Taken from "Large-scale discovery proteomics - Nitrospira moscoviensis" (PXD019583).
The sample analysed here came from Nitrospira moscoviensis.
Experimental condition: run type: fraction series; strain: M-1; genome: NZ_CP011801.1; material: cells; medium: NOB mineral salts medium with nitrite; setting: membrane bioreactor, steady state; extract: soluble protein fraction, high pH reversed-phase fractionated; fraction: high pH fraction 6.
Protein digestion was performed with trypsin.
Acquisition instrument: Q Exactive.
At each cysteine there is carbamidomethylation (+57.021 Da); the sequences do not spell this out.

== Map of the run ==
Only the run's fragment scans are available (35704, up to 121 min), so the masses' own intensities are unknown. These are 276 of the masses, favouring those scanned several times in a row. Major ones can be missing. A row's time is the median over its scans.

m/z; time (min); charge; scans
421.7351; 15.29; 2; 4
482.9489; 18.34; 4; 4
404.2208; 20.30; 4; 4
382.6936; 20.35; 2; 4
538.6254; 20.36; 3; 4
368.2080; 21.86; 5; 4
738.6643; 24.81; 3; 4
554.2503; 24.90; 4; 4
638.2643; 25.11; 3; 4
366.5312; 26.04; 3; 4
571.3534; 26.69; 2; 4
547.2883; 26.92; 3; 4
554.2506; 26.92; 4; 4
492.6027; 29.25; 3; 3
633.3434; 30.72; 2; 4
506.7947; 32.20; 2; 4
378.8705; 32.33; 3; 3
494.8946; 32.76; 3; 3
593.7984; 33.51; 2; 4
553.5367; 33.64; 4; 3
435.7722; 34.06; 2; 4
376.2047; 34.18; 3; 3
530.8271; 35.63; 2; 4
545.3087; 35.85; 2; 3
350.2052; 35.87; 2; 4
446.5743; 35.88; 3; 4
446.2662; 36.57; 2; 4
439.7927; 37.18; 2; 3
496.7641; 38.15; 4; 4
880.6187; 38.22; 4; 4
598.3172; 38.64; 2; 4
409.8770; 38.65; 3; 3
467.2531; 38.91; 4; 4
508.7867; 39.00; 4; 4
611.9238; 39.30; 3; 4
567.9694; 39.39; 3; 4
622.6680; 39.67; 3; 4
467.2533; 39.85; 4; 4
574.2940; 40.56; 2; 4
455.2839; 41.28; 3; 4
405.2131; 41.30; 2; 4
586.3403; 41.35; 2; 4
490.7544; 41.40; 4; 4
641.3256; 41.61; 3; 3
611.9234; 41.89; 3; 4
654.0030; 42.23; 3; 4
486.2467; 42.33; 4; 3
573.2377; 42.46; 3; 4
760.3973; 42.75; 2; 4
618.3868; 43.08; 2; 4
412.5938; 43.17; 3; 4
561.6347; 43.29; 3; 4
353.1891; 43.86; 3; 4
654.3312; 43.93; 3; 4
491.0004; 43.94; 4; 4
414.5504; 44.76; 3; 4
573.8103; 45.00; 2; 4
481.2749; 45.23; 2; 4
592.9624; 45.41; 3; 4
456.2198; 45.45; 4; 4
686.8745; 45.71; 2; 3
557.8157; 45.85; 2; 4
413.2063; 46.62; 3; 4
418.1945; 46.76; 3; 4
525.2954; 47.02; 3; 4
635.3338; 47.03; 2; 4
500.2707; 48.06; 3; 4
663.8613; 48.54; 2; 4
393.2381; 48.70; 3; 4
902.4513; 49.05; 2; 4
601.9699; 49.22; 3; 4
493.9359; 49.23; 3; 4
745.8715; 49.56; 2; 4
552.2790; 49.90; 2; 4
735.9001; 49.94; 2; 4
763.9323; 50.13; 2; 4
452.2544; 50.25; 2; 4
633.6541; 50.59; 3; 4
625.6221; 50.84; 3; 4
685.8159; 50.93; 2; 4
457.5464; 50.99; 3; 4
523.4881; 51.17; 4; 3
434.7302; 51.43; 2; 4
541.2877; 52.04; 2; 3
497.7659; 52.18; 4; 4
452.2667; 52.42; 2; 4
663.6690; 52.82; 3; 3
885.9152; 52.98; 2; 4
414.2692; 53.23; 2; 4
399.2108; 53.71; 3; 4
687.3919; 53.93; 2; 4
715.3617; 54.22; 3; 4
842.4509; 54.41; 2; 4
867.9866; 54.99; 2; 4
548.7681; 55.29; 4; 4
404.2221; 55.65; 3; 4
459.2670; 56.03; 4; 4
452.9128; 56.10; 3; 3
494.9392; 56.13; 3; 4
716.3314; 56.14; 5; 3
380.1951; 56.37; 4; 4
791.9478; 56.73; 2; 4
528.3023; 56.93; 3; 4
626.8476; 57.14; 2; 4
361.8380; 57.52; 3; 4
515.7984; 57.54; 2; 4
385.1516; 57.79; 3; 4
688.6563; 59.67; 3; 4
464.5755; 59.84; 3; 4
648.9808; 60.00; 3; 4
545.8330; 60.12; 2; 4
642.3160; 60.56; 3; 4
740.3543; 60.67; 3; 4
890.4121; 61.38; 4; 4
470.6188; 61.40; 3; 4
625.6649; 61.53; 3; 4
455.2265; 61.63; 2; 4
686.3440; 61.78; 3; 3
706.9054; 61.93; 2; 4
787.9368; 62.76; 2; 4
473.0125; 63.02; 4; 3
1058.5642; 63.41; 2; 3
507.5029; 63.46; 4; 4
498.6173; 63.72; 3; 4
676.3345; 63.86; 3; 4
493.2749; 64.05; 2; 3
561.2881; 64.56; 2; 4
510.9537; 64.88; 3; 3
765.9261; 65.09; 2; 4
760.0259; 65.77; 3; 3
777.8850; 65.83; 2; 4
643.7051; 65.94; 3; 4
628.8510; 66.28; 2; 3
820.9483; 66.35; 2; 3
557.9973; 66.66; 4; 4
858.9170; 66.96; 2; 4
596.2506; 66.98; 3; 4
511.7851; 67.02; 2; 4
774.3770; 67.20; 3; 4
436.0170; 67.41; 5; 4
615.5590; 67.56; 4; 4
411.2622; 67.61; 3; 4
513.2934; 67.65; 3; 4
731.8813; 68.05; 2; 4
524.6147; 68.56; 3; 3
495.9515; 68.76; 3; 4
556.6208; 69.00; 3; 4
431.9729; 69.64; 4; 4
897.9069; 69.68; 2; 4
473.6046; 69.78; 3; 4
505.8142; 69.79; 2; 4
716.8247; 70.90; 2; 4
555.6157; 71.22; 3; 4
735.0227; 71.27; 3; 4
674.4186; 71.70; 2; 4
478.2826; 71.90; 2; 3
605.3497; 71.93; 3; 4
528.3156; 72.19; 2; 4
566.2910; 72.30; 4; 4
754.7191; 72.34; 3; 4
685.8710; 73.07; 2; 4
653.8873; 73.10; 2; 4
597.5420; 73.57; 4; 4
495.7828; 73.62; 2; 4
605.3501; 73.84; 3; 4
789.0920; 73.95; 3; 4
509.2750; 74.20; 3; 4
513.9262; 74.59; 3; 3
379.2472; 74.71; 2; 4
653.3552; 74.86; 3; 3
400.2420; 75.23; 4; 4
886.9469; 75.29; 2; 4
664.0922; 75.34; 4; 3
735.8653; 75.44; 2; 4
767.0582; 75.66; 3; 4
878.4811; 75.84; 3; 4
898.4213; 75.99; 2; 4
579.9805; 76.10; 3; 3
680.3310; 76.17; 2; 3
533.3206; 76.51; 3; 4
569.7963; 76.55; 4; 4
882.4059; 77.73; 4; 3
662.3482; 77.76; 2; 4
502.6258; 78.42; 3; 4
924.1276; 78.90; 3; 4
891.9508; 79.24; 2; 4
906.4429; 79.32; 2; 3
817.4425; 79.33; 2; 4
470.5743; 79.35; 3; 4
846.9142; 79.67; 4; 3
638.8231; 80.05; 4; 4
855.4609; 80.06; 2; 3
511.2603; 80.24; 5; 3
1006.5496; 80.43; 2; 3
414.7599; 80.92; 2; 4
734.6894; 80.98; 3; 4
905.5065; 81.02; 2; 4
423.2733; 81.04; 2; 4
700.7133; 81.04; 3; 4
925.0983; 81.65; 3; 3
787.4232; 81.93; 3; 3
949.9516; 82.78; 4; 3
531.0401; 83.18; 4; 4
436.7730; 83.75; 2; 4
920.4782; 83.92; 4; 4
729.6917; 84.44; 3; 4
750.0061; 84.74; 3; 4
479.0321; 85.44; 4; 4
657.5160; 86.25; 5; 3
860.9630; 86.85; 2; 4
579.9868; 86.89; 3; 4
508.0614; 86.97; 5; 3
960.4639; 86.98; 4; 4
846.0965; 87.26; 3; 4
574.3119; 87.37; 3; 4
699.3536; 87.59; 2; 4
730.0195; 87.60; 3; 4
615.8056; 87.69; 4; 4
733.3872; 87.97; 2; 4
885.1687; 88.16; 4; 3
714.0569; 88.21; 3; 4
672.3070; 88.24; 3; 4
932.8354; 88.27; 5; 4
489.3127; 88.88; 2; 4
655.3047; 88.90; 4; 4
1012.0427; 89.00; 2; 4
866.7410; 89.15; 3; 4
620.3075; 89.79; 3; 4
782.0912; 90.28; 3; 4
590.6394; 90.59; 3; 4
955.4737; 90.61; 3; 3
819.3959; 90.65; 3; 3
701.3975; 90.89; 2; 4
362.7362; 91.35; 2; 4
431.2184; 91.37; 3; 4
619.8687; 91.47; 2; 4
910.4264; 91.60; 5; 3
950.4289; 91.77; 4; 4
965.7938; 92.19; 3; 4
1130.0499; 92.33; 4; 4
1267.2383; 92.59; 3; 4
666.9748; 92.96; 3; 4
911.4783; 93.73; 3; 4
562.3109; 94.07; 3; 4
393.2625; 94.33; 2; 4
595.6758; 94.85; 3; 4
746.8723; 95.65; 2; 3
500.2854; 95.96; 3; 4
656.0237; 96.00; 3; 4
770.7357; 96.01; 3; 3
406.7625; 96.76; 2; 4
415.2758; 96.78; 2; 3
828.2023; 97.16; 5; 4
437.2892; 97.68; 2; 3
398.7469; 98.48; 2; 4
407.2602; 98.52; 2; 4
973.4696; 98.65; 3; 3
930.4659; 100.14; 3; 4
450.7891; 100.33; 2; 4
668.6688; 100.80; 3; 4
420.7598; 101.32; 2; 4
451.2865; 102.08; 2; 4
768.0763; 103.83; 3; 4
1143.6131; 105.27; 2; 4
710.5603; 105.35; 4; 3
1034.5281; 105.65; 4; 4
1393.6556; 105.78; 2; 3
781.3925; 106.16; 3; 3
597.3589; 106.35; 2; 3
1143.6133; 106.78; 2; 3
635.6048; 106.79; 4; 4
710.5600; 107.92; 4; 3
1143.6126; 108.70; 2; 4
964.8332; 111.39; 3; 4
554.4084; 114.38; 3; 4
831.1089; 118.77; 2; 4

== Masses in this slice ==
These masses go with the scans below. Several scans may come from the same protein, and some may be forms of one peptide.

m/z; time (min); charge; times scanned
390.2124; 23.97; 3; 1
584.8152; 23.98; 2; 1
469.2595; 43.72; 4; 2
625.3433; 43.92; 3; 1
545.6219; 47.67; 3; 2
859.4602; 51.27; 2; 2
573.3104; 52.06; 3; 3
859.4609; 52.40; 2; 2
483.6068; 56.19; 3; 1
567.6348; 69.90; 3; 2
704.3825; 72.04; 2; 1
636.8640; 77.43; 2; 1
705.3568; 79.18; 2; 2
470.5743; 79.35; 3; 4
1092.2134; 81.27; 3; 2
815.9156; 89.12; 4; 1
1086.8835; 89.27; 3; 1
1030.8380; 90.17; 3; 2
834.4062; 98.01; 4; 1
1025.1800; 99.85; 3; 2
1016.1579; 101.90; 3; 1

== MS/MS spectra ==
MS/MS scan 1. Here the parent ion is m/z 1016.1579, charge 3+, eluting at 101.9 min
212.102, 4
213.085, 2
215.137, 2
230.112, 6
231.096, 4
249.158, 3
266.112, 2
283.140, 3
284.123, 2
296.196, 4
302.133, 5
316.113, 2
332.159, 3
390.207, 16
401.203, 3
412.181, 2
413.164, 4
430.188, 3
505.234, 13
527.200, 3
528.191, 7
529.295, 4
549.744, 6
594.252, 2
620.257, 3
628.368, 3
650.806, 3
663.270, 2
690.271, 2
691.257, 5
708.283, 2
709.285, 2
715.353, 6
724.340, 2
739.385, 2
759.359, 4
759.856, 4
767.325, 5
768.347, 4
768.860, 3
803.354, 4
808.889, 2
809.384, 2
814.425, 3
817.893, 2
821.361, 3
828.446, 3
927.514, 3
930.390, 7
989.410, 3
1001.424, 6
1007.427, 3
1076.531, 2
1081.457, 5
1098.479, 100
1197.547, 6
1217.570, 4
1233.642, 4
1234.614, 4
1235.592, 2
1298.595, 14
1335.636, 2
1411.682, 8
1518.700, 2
Fragment assignments: 390.207: y3 | 505.234: y4 | 620.257: y5 | 767.325: y6 | 930.390: y7 | 1001.424: y8 | 1098.479: y9 | 549.744: y9 2+ | 1197.547: y10 | 1298.595: y11 | 1411.682: y12 | 230.112: b2 | 430.188: b4 | 708.283: b6 | 821.361: b7 | 1007.427: b9 | 1335.636: b12 | 817.893: b15 2+ | 1081.457: y9-NH3 | 212.102: b2-H2O | 213.085: b2-NH3 | 283.140: b3-H2O | 284.123: b3-NH3 | 412.181: b4-H2O | 413.164: b4-NH3 | 528.191: b5-NH3 | 690.271: b6-H2O | 691.257: b6-NH3 | 803.354: b7-H2O | 989.410: b9-H2O | 1217.570: b11-NH3 | 1518.700: b14-NH3 | 759.359: b14-H2O 2+ | 808.889: b15-H2O 2+ | 809.384: b15-NH3 2+ | 215.137: internal IT | 231.096: internal TE | 302.133: internal TAE | 316.113: internal AED | 332.159: internal PAY | 401.203: internal VTEA | 594.252: internal PAYFD | 709.285: b6 isotope | 759.856: b14-H2O 2+ isotope
Potential peptides:
1. QTAEDYLGEKVTEAVITVPAYFDDSQR as its M+1 isotope [99%]
From: Chaperone protein DnaK (dnaK, A0A0K2GDF1)

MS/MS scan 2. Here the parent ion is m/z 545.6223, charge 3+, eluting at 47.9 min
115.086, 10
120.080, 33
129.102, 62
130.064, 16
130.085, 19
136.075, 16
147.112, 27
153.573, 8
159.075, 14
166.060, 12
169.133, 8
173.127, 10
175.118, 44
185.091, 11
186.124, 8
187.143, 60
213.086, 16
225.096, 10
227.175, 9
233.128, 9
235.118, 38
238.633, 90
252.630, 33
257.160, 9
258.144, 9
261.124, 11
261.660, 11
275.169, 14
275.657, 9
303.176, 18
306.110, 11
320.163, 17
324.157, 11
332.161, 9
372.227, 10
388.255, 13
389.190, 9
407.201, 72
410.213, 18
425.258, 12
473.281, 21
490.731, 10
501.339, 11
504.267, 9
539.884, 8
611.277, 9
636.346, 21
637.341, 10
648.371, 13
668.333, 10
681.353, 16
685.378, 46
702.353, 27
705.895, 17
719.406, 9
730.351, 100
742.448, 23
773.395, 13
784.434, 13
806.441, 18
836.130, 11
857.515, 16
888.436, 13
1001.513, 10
Fragment assignments: 147.112: y1 | 275.169: y2 | 388.255: y3 | 501.339: y4 | 648.371: y5 | 719.406: y6 | 806.441: y7 | 407.201: b3 | 252.630: b4 2+ | 730.351: b6 | 129.102: y1-H2O | 130.085: y1-NH3 | 257.160: y2-H2O | 258.144: y2-NH3 | 389.190: b3-H2O | 702.353: a6 | 306.110: internal SAM[+15.9949] | 332.161: internal AM[+15.9949]I | 136.075: immonium Y
Potential peptides:
1. RYSPPEVSAM[+15.9949]ILQK [99%]
From: Chaperone protein DnaK (dnaK, A0A0K2GDF1)

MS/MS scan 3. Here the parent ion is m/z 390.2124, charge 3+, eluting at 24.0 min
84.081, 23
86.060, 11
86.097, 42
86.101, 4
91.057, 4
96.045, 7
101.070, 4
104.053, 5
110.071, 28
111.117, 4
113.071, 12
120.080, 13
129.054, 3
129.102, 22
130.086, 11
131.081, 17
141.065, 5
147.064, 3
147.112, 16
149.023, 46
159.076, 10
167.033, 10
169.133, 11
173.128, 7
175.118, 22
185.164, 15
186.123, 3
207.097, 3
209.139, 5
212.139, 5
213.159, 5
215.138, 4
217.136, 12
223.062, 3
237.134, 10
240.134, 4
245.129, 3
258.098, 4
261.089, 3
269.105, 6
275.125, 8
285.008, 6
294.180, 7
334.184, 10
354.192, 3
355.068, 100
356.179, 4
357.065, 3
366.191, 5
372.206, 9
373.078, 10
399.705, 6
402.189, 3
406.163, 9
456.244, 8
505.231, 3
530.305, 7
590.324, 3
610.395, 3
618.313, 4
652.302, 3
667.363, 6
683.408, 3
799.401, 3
Fragment assignments: 147.112: y1 | 294.180: y2 | 530.305: y4 | 667.363: y5 | 334.184: y5 2+ | 399.705: y6 2+ | 456.244: y7 2+ | 159.076: b2 | 129.102: y1-H2O | 130.086: y1-NH3 | 141.065: b2-H2O | 240.134: b3-H2O | 131.081: a2 | 406.163: internal MHH | 505.231: internal MHHV | 84.081: immonium K-NH3 | 86.097: immonium L/I | 104.053: immonium M | 110.071: immonium H | 120.080: immonium F
Potential peptides:
1. GTVIMHHVFK [99%]
From: Large ribosomal subunit assembly factor BipA (bipA, A0A0K2GJ89)

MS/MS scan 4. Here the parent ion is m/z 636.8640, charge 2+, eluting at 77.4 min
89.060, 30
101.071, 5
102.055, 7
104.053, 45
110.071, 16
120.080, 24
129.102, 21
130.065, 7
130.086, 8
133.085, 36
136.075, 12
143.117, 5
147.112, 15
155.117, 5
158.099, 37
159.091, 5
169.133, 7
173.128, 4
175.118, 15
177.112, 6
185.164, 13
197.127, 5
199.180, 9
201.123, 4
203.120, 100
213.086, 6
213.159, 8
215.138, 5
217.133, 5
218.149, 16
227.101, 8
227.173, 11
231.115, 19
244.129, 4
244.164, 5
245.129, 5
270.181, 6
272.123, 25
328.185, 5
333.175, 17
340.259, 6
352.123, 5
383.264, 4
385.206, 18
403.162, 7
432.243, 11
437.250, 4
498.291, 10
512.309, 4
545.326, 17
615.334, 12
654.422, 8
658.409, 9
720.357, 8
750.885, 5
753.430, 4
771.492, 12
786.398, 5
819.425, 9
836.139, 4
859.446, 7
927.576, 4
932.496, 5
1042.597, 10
Fragment assignments: 147.112: y1 | 218.149: y2 | 333.175: y3 | 432.243: y4 | 545.326: y5 | 658.409: y6 | 771.492: y7 | 927.576: y9 | 231.115: b2 | 403.162: b4 | 129.102: y1-H2O | 130.086: y1-NH3 | 201.123: y2-NH3 | 203.120: a2 | 270.181: internal GVL | 272.123: internal VDG | 328.185: internal LVD | 340.259: internal LIL | 383.264: internal GVLI | 385.206: internal DGVL | 104.053: immonium M
Potential peptides:
1. MVDGVLILVDAK [99%]
From: Large ribosomal subunit assembly factor BipA (bipA, A0A0K2GJ89)

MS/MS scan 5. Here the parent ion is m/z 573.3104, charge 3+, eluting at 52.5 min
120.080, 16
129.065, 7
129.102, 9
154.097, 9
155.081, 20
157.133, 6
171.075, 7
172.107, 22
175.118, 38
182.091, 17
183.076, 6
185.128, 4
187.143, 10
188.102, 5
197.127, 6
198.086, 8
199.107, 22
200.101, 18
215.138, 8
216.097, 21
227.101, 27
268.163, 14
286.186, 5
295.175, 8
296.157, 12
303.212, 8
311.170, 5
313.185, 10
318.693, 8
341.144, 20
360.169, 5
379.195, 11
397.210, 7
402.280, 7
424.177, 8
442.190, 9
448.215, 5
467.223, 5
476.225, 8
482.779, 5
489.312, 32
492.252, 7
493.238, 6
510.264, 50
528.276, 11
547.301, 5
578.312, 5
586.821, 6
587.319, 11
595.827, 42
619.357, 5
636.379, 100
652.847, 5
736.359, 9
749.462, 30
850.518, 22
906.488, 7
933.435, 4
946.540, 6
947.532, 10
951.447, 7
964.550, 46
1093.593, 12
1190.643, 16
Fragment assignments: 175.118: y1 | 303.212: y2 | 402.280: y3 | 489.312: y4 | 636.379: y5 | 318.693: y5 2+ | 749.462: y6 | 964.550: y8 | 482.779: y8 2+ | 1093.593: y9 | 547.301: y9 2+ | 1190.643: y10 | 595.827: y10 2+ | 652.847: y11 2+ | 200.101: b2 | 313.185: b3 | 528.276: b5 | 286.186: y2-NH3 | 619.357: y5-NH3 | 946.540: y8-H2O | 947.532: y8-NH3 | 586.821: y10-H2O 2+ | 587.319: y10-NH3 2+ | 182.091: b2-H2O | 183.076: b2-NH3 | 295.175: b3-H2O | 296.157: b3-NH3 | 397.210: b4-NH3 | 510.264: b5-H2O | 736.359: b7-H2O | 951.447: b9-H2O | 172.107: a2 | 157.133: internal AI-CO | 185.128: internal AI | 187.143: internal IT-CO | 188.102: internal TN-CO | 197.127: internal IT-H2O | 198.086: internal TN-H2O | 199.107: internal PE-CO | 215.138: internal IT | 216.097: internal TN | 227.101: internal PE | 341.144: internal NPE | 442.190: internal TNPE | 120.080: immonium F
Potential peptides:
1. QAITNPENTIFSVKR [99%]
From: Chaperone protein DnaK (dnaK, A0A0K2GDF1)

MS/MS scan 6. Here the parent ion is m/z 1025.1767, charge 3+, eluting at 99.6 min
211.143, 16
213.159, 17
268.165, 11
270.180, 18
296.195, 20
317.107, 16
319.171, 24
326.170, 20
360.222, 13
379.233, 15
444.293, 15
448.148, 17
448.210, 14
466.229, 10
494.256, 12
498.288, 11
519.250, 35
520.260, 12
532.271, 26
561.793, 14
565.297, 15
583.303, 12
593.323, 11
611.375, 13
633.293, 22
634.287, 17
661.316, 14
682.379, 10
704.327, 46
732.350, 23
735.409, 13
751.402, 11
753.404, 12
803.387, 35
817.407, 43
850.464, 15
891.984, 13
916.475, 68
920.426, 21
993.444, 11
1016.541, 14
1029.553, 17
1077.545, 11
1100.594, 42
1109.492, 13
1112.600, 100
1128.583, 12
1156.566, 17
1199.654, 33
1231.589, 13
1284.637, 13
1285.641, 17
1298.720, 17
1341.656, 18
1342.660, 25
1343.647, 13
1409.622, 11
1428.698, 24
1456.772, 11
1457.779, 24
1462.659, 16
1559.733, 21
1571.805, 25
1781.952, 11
Fragment assignments: 319.171: y3 | 448.210: y4 | 519.250: y5 | 633.293: y6 | 704.327: y7 | 817.407: y8 | 916.475: y9 | 1112.600: y11 | 1284.637: y13 | 1341.656: y14 | 1428.698: y15 | 1559.733: y16 | 213.159: b2 | 270.180: b3 | 498.288: b5 | 611.375: b6 | 1231.589: b12 | 296.195: internal PVV | 317.107: internal SGGD | 1285.641: y13 isotope | 1342.660: y14 isotope
Potential peptides:
1. VIGIDLGTTNSCVAIMSGGDPVVIANAEGSR [99%]
From: Chaperone protein DnaK (dnaK, A0A0K2GDF1)

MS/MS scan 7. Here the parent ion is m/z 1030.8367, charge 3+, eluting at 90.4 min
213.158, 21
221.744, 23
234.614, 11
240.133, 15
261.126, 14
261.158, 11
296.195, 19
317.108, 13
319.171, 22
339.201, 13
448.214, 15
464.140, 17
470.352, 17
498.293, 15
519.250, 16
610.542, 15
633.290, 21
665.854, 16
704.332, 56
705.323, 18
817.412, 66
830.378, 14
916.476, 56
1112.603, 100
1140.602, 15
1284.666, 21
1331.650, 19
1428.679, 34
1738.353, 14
Against scan 6, this peptide measures about 16.98 Da heavier. Shared peaks include scan 6's y3, y4, y5, y6, y7, y8, y9 and y11.
Fragment assignments: 319.171: y3 | 448.214: y4 | 519.250: y5 | 633.290: y6 | 704.332: y7 | 817.412: y8 | 916.476: y9 | 1112.603: y11 | 1284.666: y13 | 213.158: b2 | 498.293: b5 | 1331.650: b13 | 261.126: internal IM[+15.9949] | 296.195: internal PVV | 317.108: internal SGGD | 464.140: internal TN[+0.9840]SC
Potential peptides:
1. VIGIDLGTTN[+0.9840]SCVAIM[+15.9949]SGGDPVVIANAEGSR [85%]
2. none of these [15%]
From: Chaperone protein DnaK (dnaK, A0A0K2GDF1)

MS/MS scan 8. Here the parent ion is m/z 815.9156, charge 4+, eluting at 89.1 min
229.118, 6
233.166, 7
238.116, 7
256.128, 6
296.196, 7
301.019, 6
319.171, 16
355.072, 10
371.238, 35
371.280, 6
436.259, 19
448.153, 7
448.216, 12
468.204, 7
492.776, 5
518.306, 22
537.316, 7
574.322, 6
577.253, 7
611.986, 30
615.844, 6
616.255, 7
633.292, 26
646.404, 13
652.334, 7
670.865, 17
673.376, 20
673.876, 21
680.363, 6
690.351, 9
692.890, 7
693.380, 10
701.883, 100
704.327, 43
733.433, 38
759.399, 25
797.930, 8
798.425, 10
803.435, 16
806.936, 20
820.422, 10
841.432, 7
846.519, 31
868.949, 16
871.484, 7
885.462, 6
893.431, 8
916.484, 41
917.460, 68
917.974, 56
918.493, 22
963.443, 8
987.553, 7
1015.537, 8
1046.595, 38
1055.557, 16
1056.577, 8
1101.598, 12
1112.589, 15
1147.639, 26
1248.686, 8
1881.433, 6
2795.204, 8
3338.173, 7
Fragment assignments: 319.171: y3 | 448.216: y4 | 633.292: y6 | 704.327: y7 | 916.484: y9 | 1015.537: y10 | 1112.589: y11 | 616.255: y6-NH3 | 841.432: b17-H2O 2+
Potential peptides:
1. GKVIGIDLGTTNSCVAIMSGGDPVVIANAEGSR as its M+2 isotope [60%]
2. none of these [40%]
From: Chaperone protein DnaK (dnaK, A0A0K2GDF1), if the peptide is right

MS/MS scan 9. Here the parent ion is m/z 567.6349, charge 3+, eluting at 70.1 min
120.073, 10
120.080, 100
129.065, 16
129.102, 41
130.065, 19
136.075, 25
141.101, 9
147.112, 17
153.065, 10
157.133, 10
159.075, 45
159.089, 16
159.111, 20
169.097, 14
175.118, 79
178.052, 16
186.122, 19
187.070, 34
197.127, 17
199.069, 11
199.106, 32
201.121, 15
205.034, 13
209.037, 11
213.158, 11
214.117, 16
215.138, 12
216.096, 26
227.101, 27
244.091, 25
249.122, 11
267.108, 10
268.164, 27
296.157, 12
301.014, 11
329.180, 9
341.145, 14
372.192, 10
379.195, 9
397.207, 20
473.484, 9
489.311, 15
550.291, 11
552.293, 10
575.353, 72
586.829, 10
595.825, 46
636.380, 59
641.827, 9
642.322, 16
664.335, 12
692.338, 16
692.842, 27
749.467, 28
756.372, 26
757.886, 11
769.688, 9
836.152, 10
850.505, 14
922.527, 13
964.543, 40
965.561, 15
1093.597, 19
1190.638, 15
Against scan 5, this peptide measures about 17.03 Da lighter. The peaks in common include that scan's y1, y4, y5, y6, y8, y9, y10 and y10 2+. Shifted by that mass: scan 5's b3 to 296.157.
Fragment assignments: 175.118: y1 | 489.311: y4 | 636.380: y5 | 749.467: y6 | 850.505: y7 | 964.543: y8 | 1093.597: y9 | 1190.638: y10 | 595.825: y10 2+ | 296.157: b3 | 397.207: b4 | 586.829: y10-H2O 2+ | 379.195: b4-H2O | 268.164: a3 | 329.180: internal ITN | 341.145: internal NPE | 120.080: immonium F
Potential peptides:
1. [-17.0265]-QAITNPENTIFSVKR [99%]
From: Chaperone protein DnaK (dnaK, A0A0K2GDF1)

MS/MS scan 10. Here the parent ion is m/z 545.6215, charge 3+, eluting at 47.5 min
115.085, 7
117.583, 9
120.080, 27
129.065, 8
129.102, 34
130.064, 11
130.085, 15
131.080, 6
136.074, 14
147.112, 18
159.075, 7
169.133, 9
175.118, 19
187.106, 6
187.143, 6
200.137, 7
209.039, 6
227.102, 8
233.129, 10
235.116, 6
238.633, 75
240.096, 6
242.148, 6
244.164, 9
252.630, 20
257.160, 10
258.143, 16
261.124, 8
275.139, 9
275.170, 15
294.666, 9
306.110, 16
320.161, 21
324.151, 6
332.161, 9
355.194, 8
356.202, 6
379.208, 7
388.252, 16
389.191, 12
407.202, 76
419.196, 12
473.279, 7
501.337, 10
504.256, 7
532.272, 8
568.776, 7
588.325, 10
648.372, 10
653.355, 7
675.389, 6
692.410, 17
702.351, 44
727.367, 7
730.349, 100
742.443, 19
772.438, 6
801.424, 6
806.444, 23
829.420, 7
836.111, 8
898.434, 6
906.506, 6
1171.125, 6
The same precursor as scan 2 and at about the same time. Shared peaks include that scan's b4 2+, b6, y1, y2, y3, y4, y5 and y7.
Fragment assignments: 147.112: y1 | 275.170: y2 | 388.252: y3 | 501.337: y4 | 648.372: y5 | 806.444: y7 | 407.202: b3 | 504.256: b4 | 252.630: b4 2+ | 730.349: b6 | 829.420: b7 | 129.102: y1-H2O | 130.085: y1-NH3 | 257.160: y2-H2O | 258.143: y2-NH3 | 742.443: y7-CH4SO | 389.191: b3-H2O | 898.434: b8-H2O | 379.208: a3 | 702.351: a6 | 801.424: a7 | 306.110: internal SAM[+15.9949] | 324.151: internal PPE | 332.161: internal AM[+15.9949]I | 419.196: internal SAM[+15.9949]I | 136.074: immonium Y
Potential peptides:
1. RYSPPEVSAM[+15.9949]ILQK [99%]
From: Chaperone protein DnaK (dnaK, A0A0K2GDF1)

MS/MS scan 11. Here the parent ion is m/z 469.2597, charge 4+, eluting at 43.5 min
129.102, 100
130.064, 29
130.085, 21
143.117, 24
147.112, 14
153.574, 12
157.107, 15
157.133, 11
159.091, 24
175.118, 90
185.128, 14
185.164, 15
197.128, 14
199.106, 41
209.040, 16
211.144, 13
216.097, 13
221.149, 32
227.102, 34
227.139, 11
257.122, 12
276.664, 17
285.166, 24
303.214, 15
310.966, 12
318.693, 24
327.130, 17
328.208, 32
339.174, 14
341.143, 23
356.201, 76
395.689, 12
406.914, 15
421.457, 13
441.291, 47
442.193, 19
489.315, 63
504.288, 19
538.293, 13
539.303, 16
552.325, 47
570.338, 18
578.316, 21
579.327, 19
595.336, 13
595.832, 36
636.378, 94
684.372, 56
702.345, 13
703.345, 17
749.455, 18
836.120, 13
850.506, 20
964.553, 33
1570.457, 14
Against scan 5, the neutral mass is about 156.10 Da heavier. Recurring here: scan 5's y1, y2, y4, y5, y5 2+, y6, y8 and y10 2+. Moved by the same mass: scan 5's b2 to 356.201 (b3 here), b5 to 684.372 (b6 here).
Fragment assignments: 175.118: y1 | 303.214: y2 | 489.315: y4 | 636.378: y5 | 318.693: y5 2+ | 749.455: y6 | 850.506: y7 | 964.553: y8 | 595.832: y10 2+ | 285.166: b2 | 356.201: b3 | 570.338: b5 | 684.372: b6 | 157.107: y1-H2O | 538.293: y9-H2O 2+ | 339.174: b3-NH3 | 552.325: b5-H2O | 276.664: b5-H2O 2+ | 328.208: a3 | 157.133: internal AI-CO | 185.128: internal AI | 199.106: internal PE-CO | 216.097: internal TN | 227.102: internal PE | 341.143: internal NPE | 442.193: internal TNPE | 702.345: internal PENTIF
Potential peptides:
1. RQAITNPENTIFSVKR [99%]
From: Chaperone protein DnaK (dnaK, A0A0K2GDF1)

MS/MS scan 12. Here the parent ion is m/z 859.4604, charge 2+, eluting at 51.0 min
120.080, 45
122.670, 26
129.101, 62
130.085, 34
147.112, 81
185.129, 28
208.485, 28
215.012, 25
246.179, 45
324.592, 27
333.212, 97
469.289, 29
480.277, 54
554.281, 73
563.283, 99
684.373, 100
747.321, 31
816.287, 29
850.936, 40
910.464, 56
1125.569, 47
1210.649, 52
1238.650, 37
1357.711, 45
Compared with scan 11, the neutral mass is about 156.10 Da lighter. The peaks in common include scan 11's b6. Shifted by that mass: scan 11's y2 to 147.112 (y1 here), y4 to 333.212 (y3 here), y5 to 480.277 (y4 here).
Fragment assignments: 147.112: y1 | 246.179: y2 | 333.212: y3 | 480.277: y4 | 469.289: b4 | 684.373: b6 | 910.464: b8 | 1125.569: b10 | 563.283: b10 2+ | 1238.650: b11 | 129.101: y1-H2O | 130.085: y1-NH3 | 554.281: b10-H2O 2+ | 1210.649: a11 | 850.936: parent-NH3 2+ | 185.129: internal AI | 120.080: immonium F
Potential peptides:
1. RQAITNPENTIFSVK [99%]
From: Chaperone protein DnaK (dnaK, A0A0K2GDF1)

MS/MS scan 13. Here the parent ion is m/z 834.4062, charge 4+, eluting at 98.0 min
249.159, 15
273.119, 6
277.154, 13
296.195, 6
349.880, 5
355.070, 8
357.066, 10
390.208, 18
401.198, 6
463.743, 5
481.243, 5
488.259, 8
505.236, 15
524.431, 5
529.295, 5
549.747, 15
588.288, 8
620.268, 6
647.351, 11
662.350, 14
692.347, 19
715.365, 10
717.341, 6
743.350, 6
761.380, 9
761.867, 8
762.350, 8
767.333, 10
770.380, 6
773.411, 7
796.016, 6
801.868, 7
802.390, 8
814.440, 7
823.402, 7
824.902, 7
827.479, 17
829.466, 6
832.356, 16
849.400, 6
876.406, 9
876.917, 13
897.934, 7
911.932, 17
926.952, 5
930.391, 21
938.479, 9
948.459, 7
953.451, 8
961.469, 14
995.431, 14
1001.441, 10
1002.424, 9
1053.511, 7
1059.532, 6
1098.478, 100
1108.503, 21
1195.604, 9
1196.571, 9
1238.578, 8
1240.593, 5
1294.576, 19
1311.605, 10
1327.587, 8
Fragment assignments: 390.208: y3 | 505.236: y4 | 620.268: y5 | 767.333: y6 | 930.391: y7 | 1001.441: y8 | 1098.478: y9 | 549.747: y9 2+ | 588.288: b5 | 717.341: b6 | 832.356: b7 | 995.431: b8 | 1108.503: b9 | 1294.576: b11 | 761.380: b13 2+ | 876.406: b15 2+ | 911.932: b16 2+ | 961.469: b17 2+ | 1053.511: b28 3+ | 897.934: y16-NH3 2+ | 1059.532: b19-H2O 2+ | 249.159: internal YL-CO | 277.154: internal YL
Potential peptides:
1. MRQTAEDYLGEKVTEAVITVPAYFDDSQR as its M+2 isotope [99%]
From: Chaperone protein DnaK (dnaK, A0A0K2GDF1)

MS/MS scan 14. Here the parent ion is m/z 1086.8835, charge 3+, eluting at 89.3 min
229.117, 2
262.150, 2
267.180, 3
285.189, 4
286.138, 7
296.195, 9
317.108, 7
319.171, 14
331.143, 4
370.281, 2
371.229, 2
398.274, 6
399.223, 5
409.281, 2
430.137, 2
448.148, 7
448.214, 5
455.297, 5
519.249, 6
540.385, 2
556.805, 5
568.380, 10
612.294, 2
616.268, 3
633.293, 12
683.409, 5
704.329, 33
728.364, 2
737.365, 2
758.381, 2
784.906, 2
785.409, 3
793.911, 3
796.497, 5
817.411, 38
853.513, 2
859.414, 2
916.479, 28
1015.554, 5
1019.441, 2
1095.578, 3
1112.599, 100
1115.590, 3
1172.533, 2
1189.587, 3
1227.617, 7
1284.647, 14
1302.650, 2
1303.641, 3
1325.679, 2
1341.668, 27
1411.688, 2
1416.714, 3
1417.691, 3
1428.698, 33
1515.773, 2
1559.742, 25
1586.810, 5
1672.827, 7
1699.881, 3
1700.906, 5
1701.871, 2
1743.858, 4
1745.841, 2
Relative to scan 6, this peptide measures about 185.12 Da heavier. Recurring here: that scan's y7, y8, y9, y11, y13, y14, y15 and y16. Shifted by that mass: scan 6's b2 to 398.274 (b4 here), b3 to 455.297 (b5 here), b5 to 683.409 (b7 here), b6 to 796.497 (b8 here), b12 to 1416.714 (b14 here).
Fragment assignments: 262.150: y2 | 319.171: y3 | 448.214: y4 | 519.249: y5 | 633.293: y6 | 704.329: y7 | 817.411: y8 | 916.479: y9 | 1015.554: y10 | 1112.599: y11 | 556.805: y11 2+ | 1227.617: y12 | 1284.647: y13 | 1341.668: y14 | 1428.698: y15 | 1559.742: y16 | 1672.827: y17 | 1743.858: y18 | 285.189: b3 | 398.274: b4 | 455.297: b5 | 568.380: b6 | 683.409: b7 | 796.497: b8 | 853.513: b9 | 1416.714: b14 | 1515.773: b15 | 758.381: b15 2+ | 1586.810: b16 | 793.911: b16 2+ | 1699.881: b17 | 616.268: y6-NH3 | 1095.578: y11-NH3 | 1411.688: y15-NH3 | 267.180: b3-H2O | 784.906: b16-H2O 2+ | 370.281: a4 | 540.385: a6 | 229.117: internal ID | 286.138: internal GID | 296.195: internal PVV | 317.108: internal SGGD | 331.143: internal CVA | 399.223: internal IGID | 409.281: internal PVVI | 785.409: b16-H2O 2+ isotope
Potential peptides:
1. GKVIGIDLGTTNSCVAIMSGGDPVVIANAEGSR [99%]
From: Chaperone protein DnaK (dnaK, A0A0K2GDF1)

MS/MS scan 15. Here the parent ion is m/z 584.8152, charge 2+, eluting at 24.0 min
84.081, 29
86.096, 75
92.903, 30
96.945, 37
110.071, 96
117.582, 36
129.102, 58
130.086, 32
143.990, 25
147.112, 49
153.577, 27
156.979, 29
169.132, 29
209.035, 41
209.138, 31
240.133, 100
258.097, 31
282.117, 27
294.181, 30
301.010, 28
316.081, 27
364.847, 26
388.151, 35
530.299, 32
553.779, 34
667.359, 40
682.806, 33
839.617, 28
The same neutral mass as scan 3, in a different charge state and at about the same time. The peaks in common include that scan's y1, y2, y4 and y5.
Fragment assignments: 147.112: y1 | 294.181: y2 | 530.299: y4 | 667.359: y5 | 129.102: y1-H2O | 130.086: y1-NH3 | 240.133: b3-H2O | 84.081: immonium K-NH3 | 86.096: immonium L/I | 110.071: immonium H
Potential peptides:
1. GTVIMHHVFK [90%]
From: Large ribosomal subunit assembly factor BipA (bipA, A0A0K2GJ89)

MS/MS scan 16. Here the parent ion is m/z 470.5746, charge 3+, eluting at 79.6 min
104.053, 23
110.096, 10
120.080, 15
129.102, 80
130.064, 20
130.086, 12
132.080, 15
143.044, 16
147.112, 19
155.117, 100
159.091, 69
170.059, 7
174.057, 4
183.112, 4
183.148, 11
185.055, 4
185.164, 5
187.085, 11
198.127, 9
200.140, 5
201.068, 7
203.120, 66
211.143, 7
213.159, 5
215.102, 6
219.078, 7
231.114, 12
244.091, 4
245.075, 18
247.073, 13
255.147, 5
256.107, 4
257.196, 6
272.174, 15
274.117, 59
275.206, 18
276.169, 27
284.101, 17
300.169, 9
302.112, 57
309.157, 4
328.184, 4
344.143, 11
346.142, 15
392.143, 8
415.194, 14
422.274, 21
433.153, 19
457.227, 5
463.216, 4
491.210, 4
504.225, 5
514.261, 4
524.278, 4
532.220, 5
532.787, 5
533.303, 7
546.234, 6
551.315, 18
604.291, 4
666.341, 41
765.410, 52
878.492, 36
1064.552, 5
Fragment assignments: 147.112: y1 | 275.206: y2 | 422.274: y3 | 551.315: y4 | 666.341: y5 | 765.410: y6 | 878.492: y7 | 532.787: y8 2+ | 231.114: b2 | 346.142: b3 | 532.220: b4 | 129.102: y1-H2O | 130.086: y1-NH3 | 257.196: y2-H2O | 533.303: y4-H2O | 524.278: y8-NH3 2+ | 203.120: a2 | 504.225: a4 | 328.184: internal LVD | 344.143: internal VDE | 392.143: internal DEF | 415.194: internal DWL | 433.153: internal MDW | 457.227: internal LVDE | 491.210: internal VDEF | 514.261: internal DWLV | 546.234: internal MDWL | 104.053: immonium M | 120.080: immonium F | 159.091: immonium W
Potential peptides:
1. VMDWLVDEFKK [99%]
From: Chaperone protein DnaK (dnaK, A0A0K2GDF1)

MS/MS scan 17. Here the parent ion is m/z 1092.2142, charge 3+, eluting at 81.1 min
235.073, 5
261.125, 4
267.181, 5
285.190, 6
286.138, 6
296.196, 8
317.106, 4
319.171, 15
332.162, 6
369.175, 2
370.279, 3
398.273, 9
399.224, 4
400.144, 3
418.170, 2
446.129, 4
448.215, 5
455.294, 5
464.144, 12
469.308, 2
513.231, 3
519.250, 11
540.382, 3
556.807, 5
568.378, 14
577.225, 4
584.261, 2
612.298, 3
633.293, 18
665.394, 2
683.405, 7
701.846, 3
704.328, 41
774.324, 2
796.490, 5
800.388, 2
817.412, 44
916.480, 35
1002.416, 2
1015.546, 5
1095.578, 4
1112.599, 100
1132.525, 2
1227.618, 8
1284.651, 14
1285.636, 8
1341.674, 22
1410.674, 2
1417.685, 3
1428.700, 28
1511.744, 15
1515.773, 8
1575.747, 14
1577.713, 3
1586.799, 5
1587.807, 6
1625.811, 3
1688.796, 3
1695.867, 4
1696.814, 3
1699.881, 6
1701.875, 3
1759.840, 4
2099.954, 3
Compared with scan 14, this peptide measures about 15.99 Da heavier. Shared peaks include scan 14's y9, y10, y11, y11 2+, y12, y13, y14 and y15. Moved by the same mass: scan 14's y16 to 1575.747, y18 to 1759.840.
Fragment assignments: 319.171: y3 | 448.215: y4 | 519.250: y5 | 633.293: y6 | 704.328: y7 | 817.412: y8 | 916.480: y9 | 1015.546: y10 | 1112.599: y11 | 556.807: y11 2+ | 1227.618: y12 | 1284.651: y13 | 1341.674: y14 | 1428.700: y15 | 1575.747: y16 | 1759.840: y18 | 1410.674: y28 2+ | 285.190: b3 | 398.273: b4 | 455.294: b5 | 568.378: b6 | 683.405: b7 | 796.490: b8 | 1515.773: b15 | 1586.799: b16 | 1699.881: b17 | 800.388: y8-NH3 | 1095.578: y11-NH3 | 1511.744: y16-CH4SO | 1695.867: y18-CH4SO | 267.181: b3-H2O | 665.394: b7-H2O | 370.279: a4 | 540.382: a6 | 235.073: internal M[+15.9949]S | 261.125: internal IM[+15.9949] | 286.138: internal GID | 296.196: internal PVV | 317.106: internal SGGD | 332.162: internal AIM[+15.9949] | 369.175: internal GDPV | 399.224: internal IGID | 418.170: internal SCVA | 1587.807: b16 isotope
Potential peptides:
1. GKVIGIDLGTTNSCVAIM[+15.9949]SGGDPVVIANAEGSR [99%]
From: Chaperone protein DnaK (dnaK, A0A0K2GDF1)

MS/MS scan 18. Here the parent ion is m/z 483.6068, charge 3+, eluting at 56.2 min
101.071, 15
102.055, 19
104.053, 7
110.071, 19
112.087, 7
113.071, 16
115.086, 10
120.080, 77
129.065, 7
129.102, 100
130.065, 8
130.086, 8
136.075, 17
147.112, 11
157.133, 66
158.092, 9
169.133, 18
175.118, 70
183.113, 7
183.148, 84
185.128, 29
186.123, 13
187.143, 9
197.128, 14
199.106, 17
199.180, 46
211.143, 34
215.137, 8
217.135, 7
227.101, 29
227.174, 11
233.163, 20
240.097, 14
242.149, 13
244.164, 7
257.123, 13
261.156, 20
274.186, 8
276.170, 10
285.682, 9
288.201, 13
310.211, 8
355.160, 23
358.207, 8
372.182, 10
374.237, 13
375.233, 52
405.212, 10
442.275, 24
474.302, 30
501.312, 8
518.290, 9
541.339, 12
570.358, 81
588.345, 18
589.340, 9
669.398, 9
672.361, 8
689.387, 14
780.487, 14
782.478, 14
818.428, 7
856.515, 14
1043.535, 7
Fragment assignments: 175.118: y1 | 288.201: y2 | 375.233: y3 | 474.302: y4 | 588.345: y5 | 689.387: y6 | 818.428: y7 | 261.156: b2 | 518.290: b4 | 158.092: y1-NH3 | 358.207: y3-NH3 | 672.361: y6-NH3 | 1043.535: y9-NH3 | 186.123: b3-H2O 2+ | 233.163: a2 | 405.212: internal FKE | 102.055: immonium E | 112.087: immonium R-NH3 | 120.080: immonium F
Potential peptides:
1. LFKELETNVSLR [99%]
From: Large ribosomal subunit assembly factor BipA (bipA, A0A0K2GJ89)

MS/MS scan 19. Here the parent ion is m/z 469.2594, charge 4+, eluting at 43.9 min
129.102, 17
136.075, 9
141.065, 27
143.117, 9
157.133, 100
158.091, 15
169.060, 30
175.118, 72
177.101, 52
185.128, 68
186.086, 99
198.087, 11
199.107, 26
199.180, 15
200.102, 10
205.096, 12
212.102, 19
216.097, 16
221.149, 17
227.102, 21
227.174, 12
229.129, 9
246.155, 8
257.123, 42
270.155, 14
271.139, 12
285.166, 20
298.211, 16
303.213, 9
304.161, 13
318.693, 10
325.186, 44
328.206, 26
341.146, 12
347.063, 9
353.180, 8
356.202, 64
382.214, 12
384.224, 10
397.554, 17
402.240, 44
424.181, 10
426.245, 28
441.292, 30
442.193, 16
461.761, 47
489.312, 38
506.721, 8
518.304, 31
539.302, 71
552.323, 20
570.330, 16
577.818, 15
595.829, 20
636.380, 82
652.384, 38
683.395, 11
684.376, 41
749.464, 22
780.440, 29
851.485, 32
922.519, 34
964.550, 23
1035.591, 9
The same precursor as scan 11 and at about the same time. Shared peaks include that scan's y1, y2, y4, y5, y5 2+, y6, y8 and y10 2+.
Fragment assignments: 175.118: y1 | 303.213: y2 | 489.312: y4 | 636.380: y5 | 318.693: y5 2+ | 749.464: y6 | 964.550: y8 | 595.829: y10 2+ | 397.554: y10 3+ | 285.166: b2 | 356.202: b3 | 570.330: b5 | 684.376: b6 | 158.091: y1-NH3 | 552.323: b5-H2O | 382.214: b7-H2O 2+ | 328.206: a3 | 341.146: internal NPE | 442.193: internal TNPE
Potential peptides:
1. RQAITNPENTIFSVKR [99%]
From: Chaperone protein DnaK (dnaK, A0A0K2GDF1)

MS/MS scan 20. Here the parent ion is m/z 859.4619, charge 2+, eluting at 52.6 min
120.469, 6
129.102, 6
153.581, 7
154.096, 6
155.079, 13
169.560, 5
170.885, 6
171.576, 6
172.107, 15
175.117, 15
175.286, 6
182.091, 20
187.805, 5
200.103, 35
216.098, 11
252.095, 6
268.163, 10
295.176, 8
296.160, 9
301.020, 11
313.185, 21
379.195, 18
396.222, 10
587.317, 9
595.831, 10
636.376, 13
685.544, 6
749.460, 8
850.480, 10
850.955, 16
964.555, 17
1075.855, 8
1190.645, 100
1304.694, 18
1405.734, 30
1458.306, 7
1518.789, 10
The same neutral mass as scan 5, at another charge and at about the same time. The peaks in common include scan 5's b2, b3, y1, y5, y6, y8, y10 and y10 2+.
Fragment assignments: 175.117: y1 | 636.376: y5 | 749.460: y6 | 964.555: y8 | 1190.645: y10 | 595.831: y10 2+ | 1304.694: y11 | 1405.734: y12 | 1518.789: y13 | 200.103: b2 | 313.185: b3 | 587.317: y10-NH3 2+ | 182.091: b2-H2O | 295.176: b3-H2O | 296.160: b3-NH3 | 396.222: b4-H2O | 172.107: a2 | 850.955: parent-NH3 2+ | 216.098: internal TN
Potential peptides:
1. QAITNPENTIFSVKR [99%]
From: Chaperone protein DnaK (dnaK, A0A0K2GDF1)

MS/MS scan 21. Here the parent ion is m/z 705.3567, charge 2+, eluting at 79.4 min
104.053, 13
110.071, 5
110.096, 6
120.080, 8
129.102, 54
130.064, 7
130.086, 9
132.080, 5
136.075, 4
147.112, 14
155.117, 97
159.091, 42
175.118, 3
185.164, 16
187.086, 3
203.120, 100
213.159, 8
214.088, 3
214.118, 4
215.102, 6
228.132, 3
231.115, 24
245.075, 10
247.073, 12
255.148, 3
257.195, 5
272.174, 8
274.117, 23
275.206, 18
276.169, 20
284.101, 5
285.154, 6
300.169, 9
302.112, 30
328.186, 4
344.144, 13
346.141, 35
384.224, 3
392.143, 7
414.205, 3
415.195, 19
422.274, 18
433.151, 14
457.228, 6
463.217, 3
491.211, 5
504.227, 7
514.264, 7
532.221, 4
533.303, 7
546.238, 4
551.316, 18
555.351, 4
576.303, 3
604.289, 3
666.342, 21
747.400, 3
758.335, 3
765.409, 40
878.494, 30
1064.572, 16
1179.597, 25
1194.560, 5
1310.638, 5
The same neutral mass as scan 16, in a different charge state and at about the same time. Recurring here: that scan's b4, y1, y2, y3, y4, y5, y6 and y7.
Fragment assignments: 147.112: y1 | 275.206: y2 | 422.274: y3 | 551.316: y4 | 666.342: y5 | 765.409: y6 | 878.494: y7 | 1064.572: y8 | 1179.597: y9 | 1310.638: y10 | 231.115: b2 | 346.141: b3 | 532.221: b4 | 129.102: y1-H2O | 130.086: y1-NH3 | 257.195: y2-H2O | 533.303: y4-H2O | 747.400: y6-H2O | 203.120: a2 | 504.227: a4 | 185.164: internal LV-CO | 213.159: internal LV | 215.102: internal VD | 245.075: internal DE | 247.073: internal MD | 272.174: internal WL-CO | 274.117: internal DW-CO | 276.169: internal FK | 300.169: internal WL | 302.112: internal DW | 328.186: internal LVD | 344.144: internal VDE | 392.143: internal DEF | 415.195: internal DWL | 433.151: internal MDW | 457.228: internal LVDE | 491.211: internal VDEF | 514.264: internal DWLV | 546.238: internal MDWL | 104.053: immonium M | 120.080: immonium F | 159.091: immonium W
Potential peptides:
1. VMDWLVDEFKK [99%]
From: Chaperone protein DnaK (dnaK, A0A0K2GDF1)

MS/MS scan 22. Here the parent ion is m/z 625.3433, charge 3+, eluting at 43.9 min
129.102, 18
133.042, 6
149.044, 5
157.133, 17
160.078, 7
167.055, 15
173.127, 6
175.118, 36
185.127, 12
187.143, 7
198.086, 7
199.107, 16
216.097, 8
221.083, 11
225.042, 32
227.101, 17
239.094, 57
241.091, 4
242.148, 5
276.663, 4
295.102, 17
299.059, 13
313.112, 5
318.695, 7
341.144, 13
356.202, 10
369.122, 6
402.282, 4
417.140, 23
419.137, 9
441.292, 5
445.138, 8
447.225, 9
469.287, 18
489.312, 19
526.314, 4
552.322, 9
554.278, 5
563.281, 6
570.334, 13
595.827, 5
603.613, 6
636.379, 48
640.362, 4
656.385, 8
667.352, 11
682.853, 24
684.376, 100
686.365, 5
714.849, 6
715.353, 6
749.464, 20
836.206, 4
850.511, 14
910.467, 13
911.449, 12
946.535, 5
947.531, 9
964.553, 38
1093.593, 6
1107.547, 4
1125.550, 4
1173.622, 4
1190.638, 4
Same neutral mass as scan 19, in a different charge state and at about the same time. The peaks in common include scan 19's b6, y1, y4, y5, y5 2+, y6, y8 and y10 2+.
Fragment assignments: 175.118: y1 | 402.282: y3 | 489.312: y4 | 636.379: y5 | 318.695: y5 2+ | 749.464: y6 | 850.511: y7 | 964.553: y8 | 1093.593: y9 | 1190.638: y10 | 595.827: y10 2+ | 356.202: b3 | 469.287: b4 | 570.334: b5 | 684.376: b6 | 910.467: b8 | 1125.550: b10 | 563.281: b10 2+ | 946.535: y8-H2O | 947.531: y8-NH3 | 1173.622: y10-NH3 | 552.322: b5-H2O | 276.663: b5-H2O 2+ | 667.352: b6-NH3 | 447.225: b8-NH3 2+ | 1107.547: b10-H2O | 554.278: b10-H2O 2+ | 441.292: a4 | 656.385: a6 | 157.133: internal AI-CO | 185.127: internal AI | 198.086: internal TN-H2O | 199.107: internal PE-CO | 216.097: internal TN | 227.101: internal PE | 341.144: internal NPE
Potential peptides:
1. RQAITNPENTIFSVKR [99%]
From: Chaperone protein DnaK (dnaK, A0A0K2GDF1)

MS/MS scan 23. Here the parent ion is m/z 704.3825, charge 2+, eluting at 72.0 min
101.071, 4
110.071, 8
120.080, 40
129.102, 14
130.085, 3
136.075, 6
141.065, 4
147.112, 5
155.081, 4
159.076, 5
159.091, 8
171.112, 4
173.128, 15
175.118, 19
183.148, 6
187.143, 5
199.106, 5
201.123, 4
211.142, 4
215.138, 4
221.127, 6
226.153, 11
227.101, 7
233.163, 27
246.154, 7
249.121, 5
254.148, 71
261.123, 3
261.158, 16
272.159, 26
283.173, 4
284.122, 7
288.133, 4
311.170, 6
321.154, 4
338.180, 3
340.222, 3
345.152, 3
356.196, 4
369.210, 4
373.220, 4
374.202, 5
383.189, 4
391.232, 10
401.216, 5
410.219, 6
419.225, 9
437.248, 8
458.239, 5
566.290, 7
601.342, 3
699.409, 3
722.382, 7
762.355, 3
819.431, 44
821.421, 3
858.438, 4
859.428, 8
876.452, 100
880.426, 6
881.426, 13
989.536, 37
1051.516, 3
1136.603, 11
Fragment assignments: 175.118: y1 | 338.180: y2 | 437.248: y3 | 566.290: y4 | 722.382: y6 | 819.431: y7 | 410.219: y7 2+ | 876.452: y8 | 989.536: y9 | 1136.603: y10 | 159.076: b2 | 272.159: b3 | 419.225: b4 | 321.154: y2-NH3 | 858.438: y8-H2O | 859.428: y8-NH3 | 141.065: b2-H2O | 254.148: b3-H2O | 401.216: b4-H2O | 391.232: a4 | 155.081: internal GP | 171.112: internal IG | 187.143: internal TL-CO | 215.138: internal TL | 233.163: internal LF-CO | 261.158: internal LF | 311.170: internal GPGV | 383.189: internal PGVE | 120.080: immonium F | 136.075: immonium Y
Potential peptides:
1. GTLFIGPGVEVYR [99%]
From: Large ribosomal subunit assembly factor BipA (bipA, A0A0K2GJ89)

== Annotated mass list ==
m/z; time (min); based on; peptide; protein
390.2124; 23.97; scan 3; GTVIMHHVFK; bipA
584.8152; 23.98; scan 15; GTVIMHHVFK; bipA
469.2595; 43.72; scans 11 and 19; RQAITNPENTIFSVKR; dnaK
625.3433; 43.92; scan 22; RQAITNPENTIFSVKR; dnaK
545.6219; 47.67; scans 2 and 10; RYSPPEVSAM[+15.9949]ILQK; dnaK
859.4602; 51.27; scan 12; RQAITNPENTIFSVK; dnaK
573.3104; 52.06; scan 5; QAITNPENTIFSVKR; dnaK
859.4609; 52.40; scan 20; QAITNPENTIFSVKR; dnaK
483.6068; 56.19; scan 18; LFKELETNVSLR; bipA
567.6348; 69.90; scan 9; [-17.0265]-QAITNPENTIFSVKR; dnaK
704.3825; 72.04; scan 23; GTLFIGPGVEVYR; bipA
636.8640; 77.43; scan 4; MVDGVLILVDAK; bipA
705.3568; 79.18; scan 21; VMDWLVDEFKK; dnaK
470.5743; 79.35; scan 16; VMDWLVDEFKK; dnaK
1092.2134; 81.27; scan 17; GKVIGIDLGTTNSCVAIM[+15.9949]SGGDPVVIANAEGSR; dnaK
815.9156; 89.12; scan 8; GKVIGIDLGTTNSCVAIMSGGDPVVIANAEGSR as its M+2 isotope (uncertain); dnaK, if the peptide is right
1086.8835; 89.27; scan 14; GKVIGIDLGTTNSCVAIMSGGDPVVIANAEGSR; dnaK
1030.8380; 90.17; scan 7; VIGIDLGTTN[+0.9840]SCVAIM[+15.9949]SGGDPVVIANAEGSR; dnaK
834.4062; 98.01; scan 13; MRQTAEDYLGEKVTEAVITVPAYFDDSQR as its M+2 isotope; dnaK
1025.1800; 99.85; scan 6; VIGIDLGTTNSCVAIMSGGDPVVIANAEGSR; dnaK
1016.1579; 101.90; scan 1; QTAEDYLGEKVTEAVITVPAYFDDSQR as its M+1 isotope; dnaK

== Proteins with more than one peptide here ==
- Scans 1, 2, 5, 6, 7, 9, 10, 11, 12, 13, 14, 16, 17, 19, 20, 21 and 22: 9 peptides of Chaperone protein DnaK (dnaK, A0A0K2GDF1). These scans cover residues 2-34, 56-71, 109-151 and 231-241 of its 639 residues. Scan 8 may belong here too.
- Scans 3, 4, 15, 18 and 23: 4 peptides of Large ribosomal subunit assembly factor BipA (bipA, A0A0K2GJ89). These scans cover residues 100-111, 344-355, 474-483 and 521-533 of its 618 residues.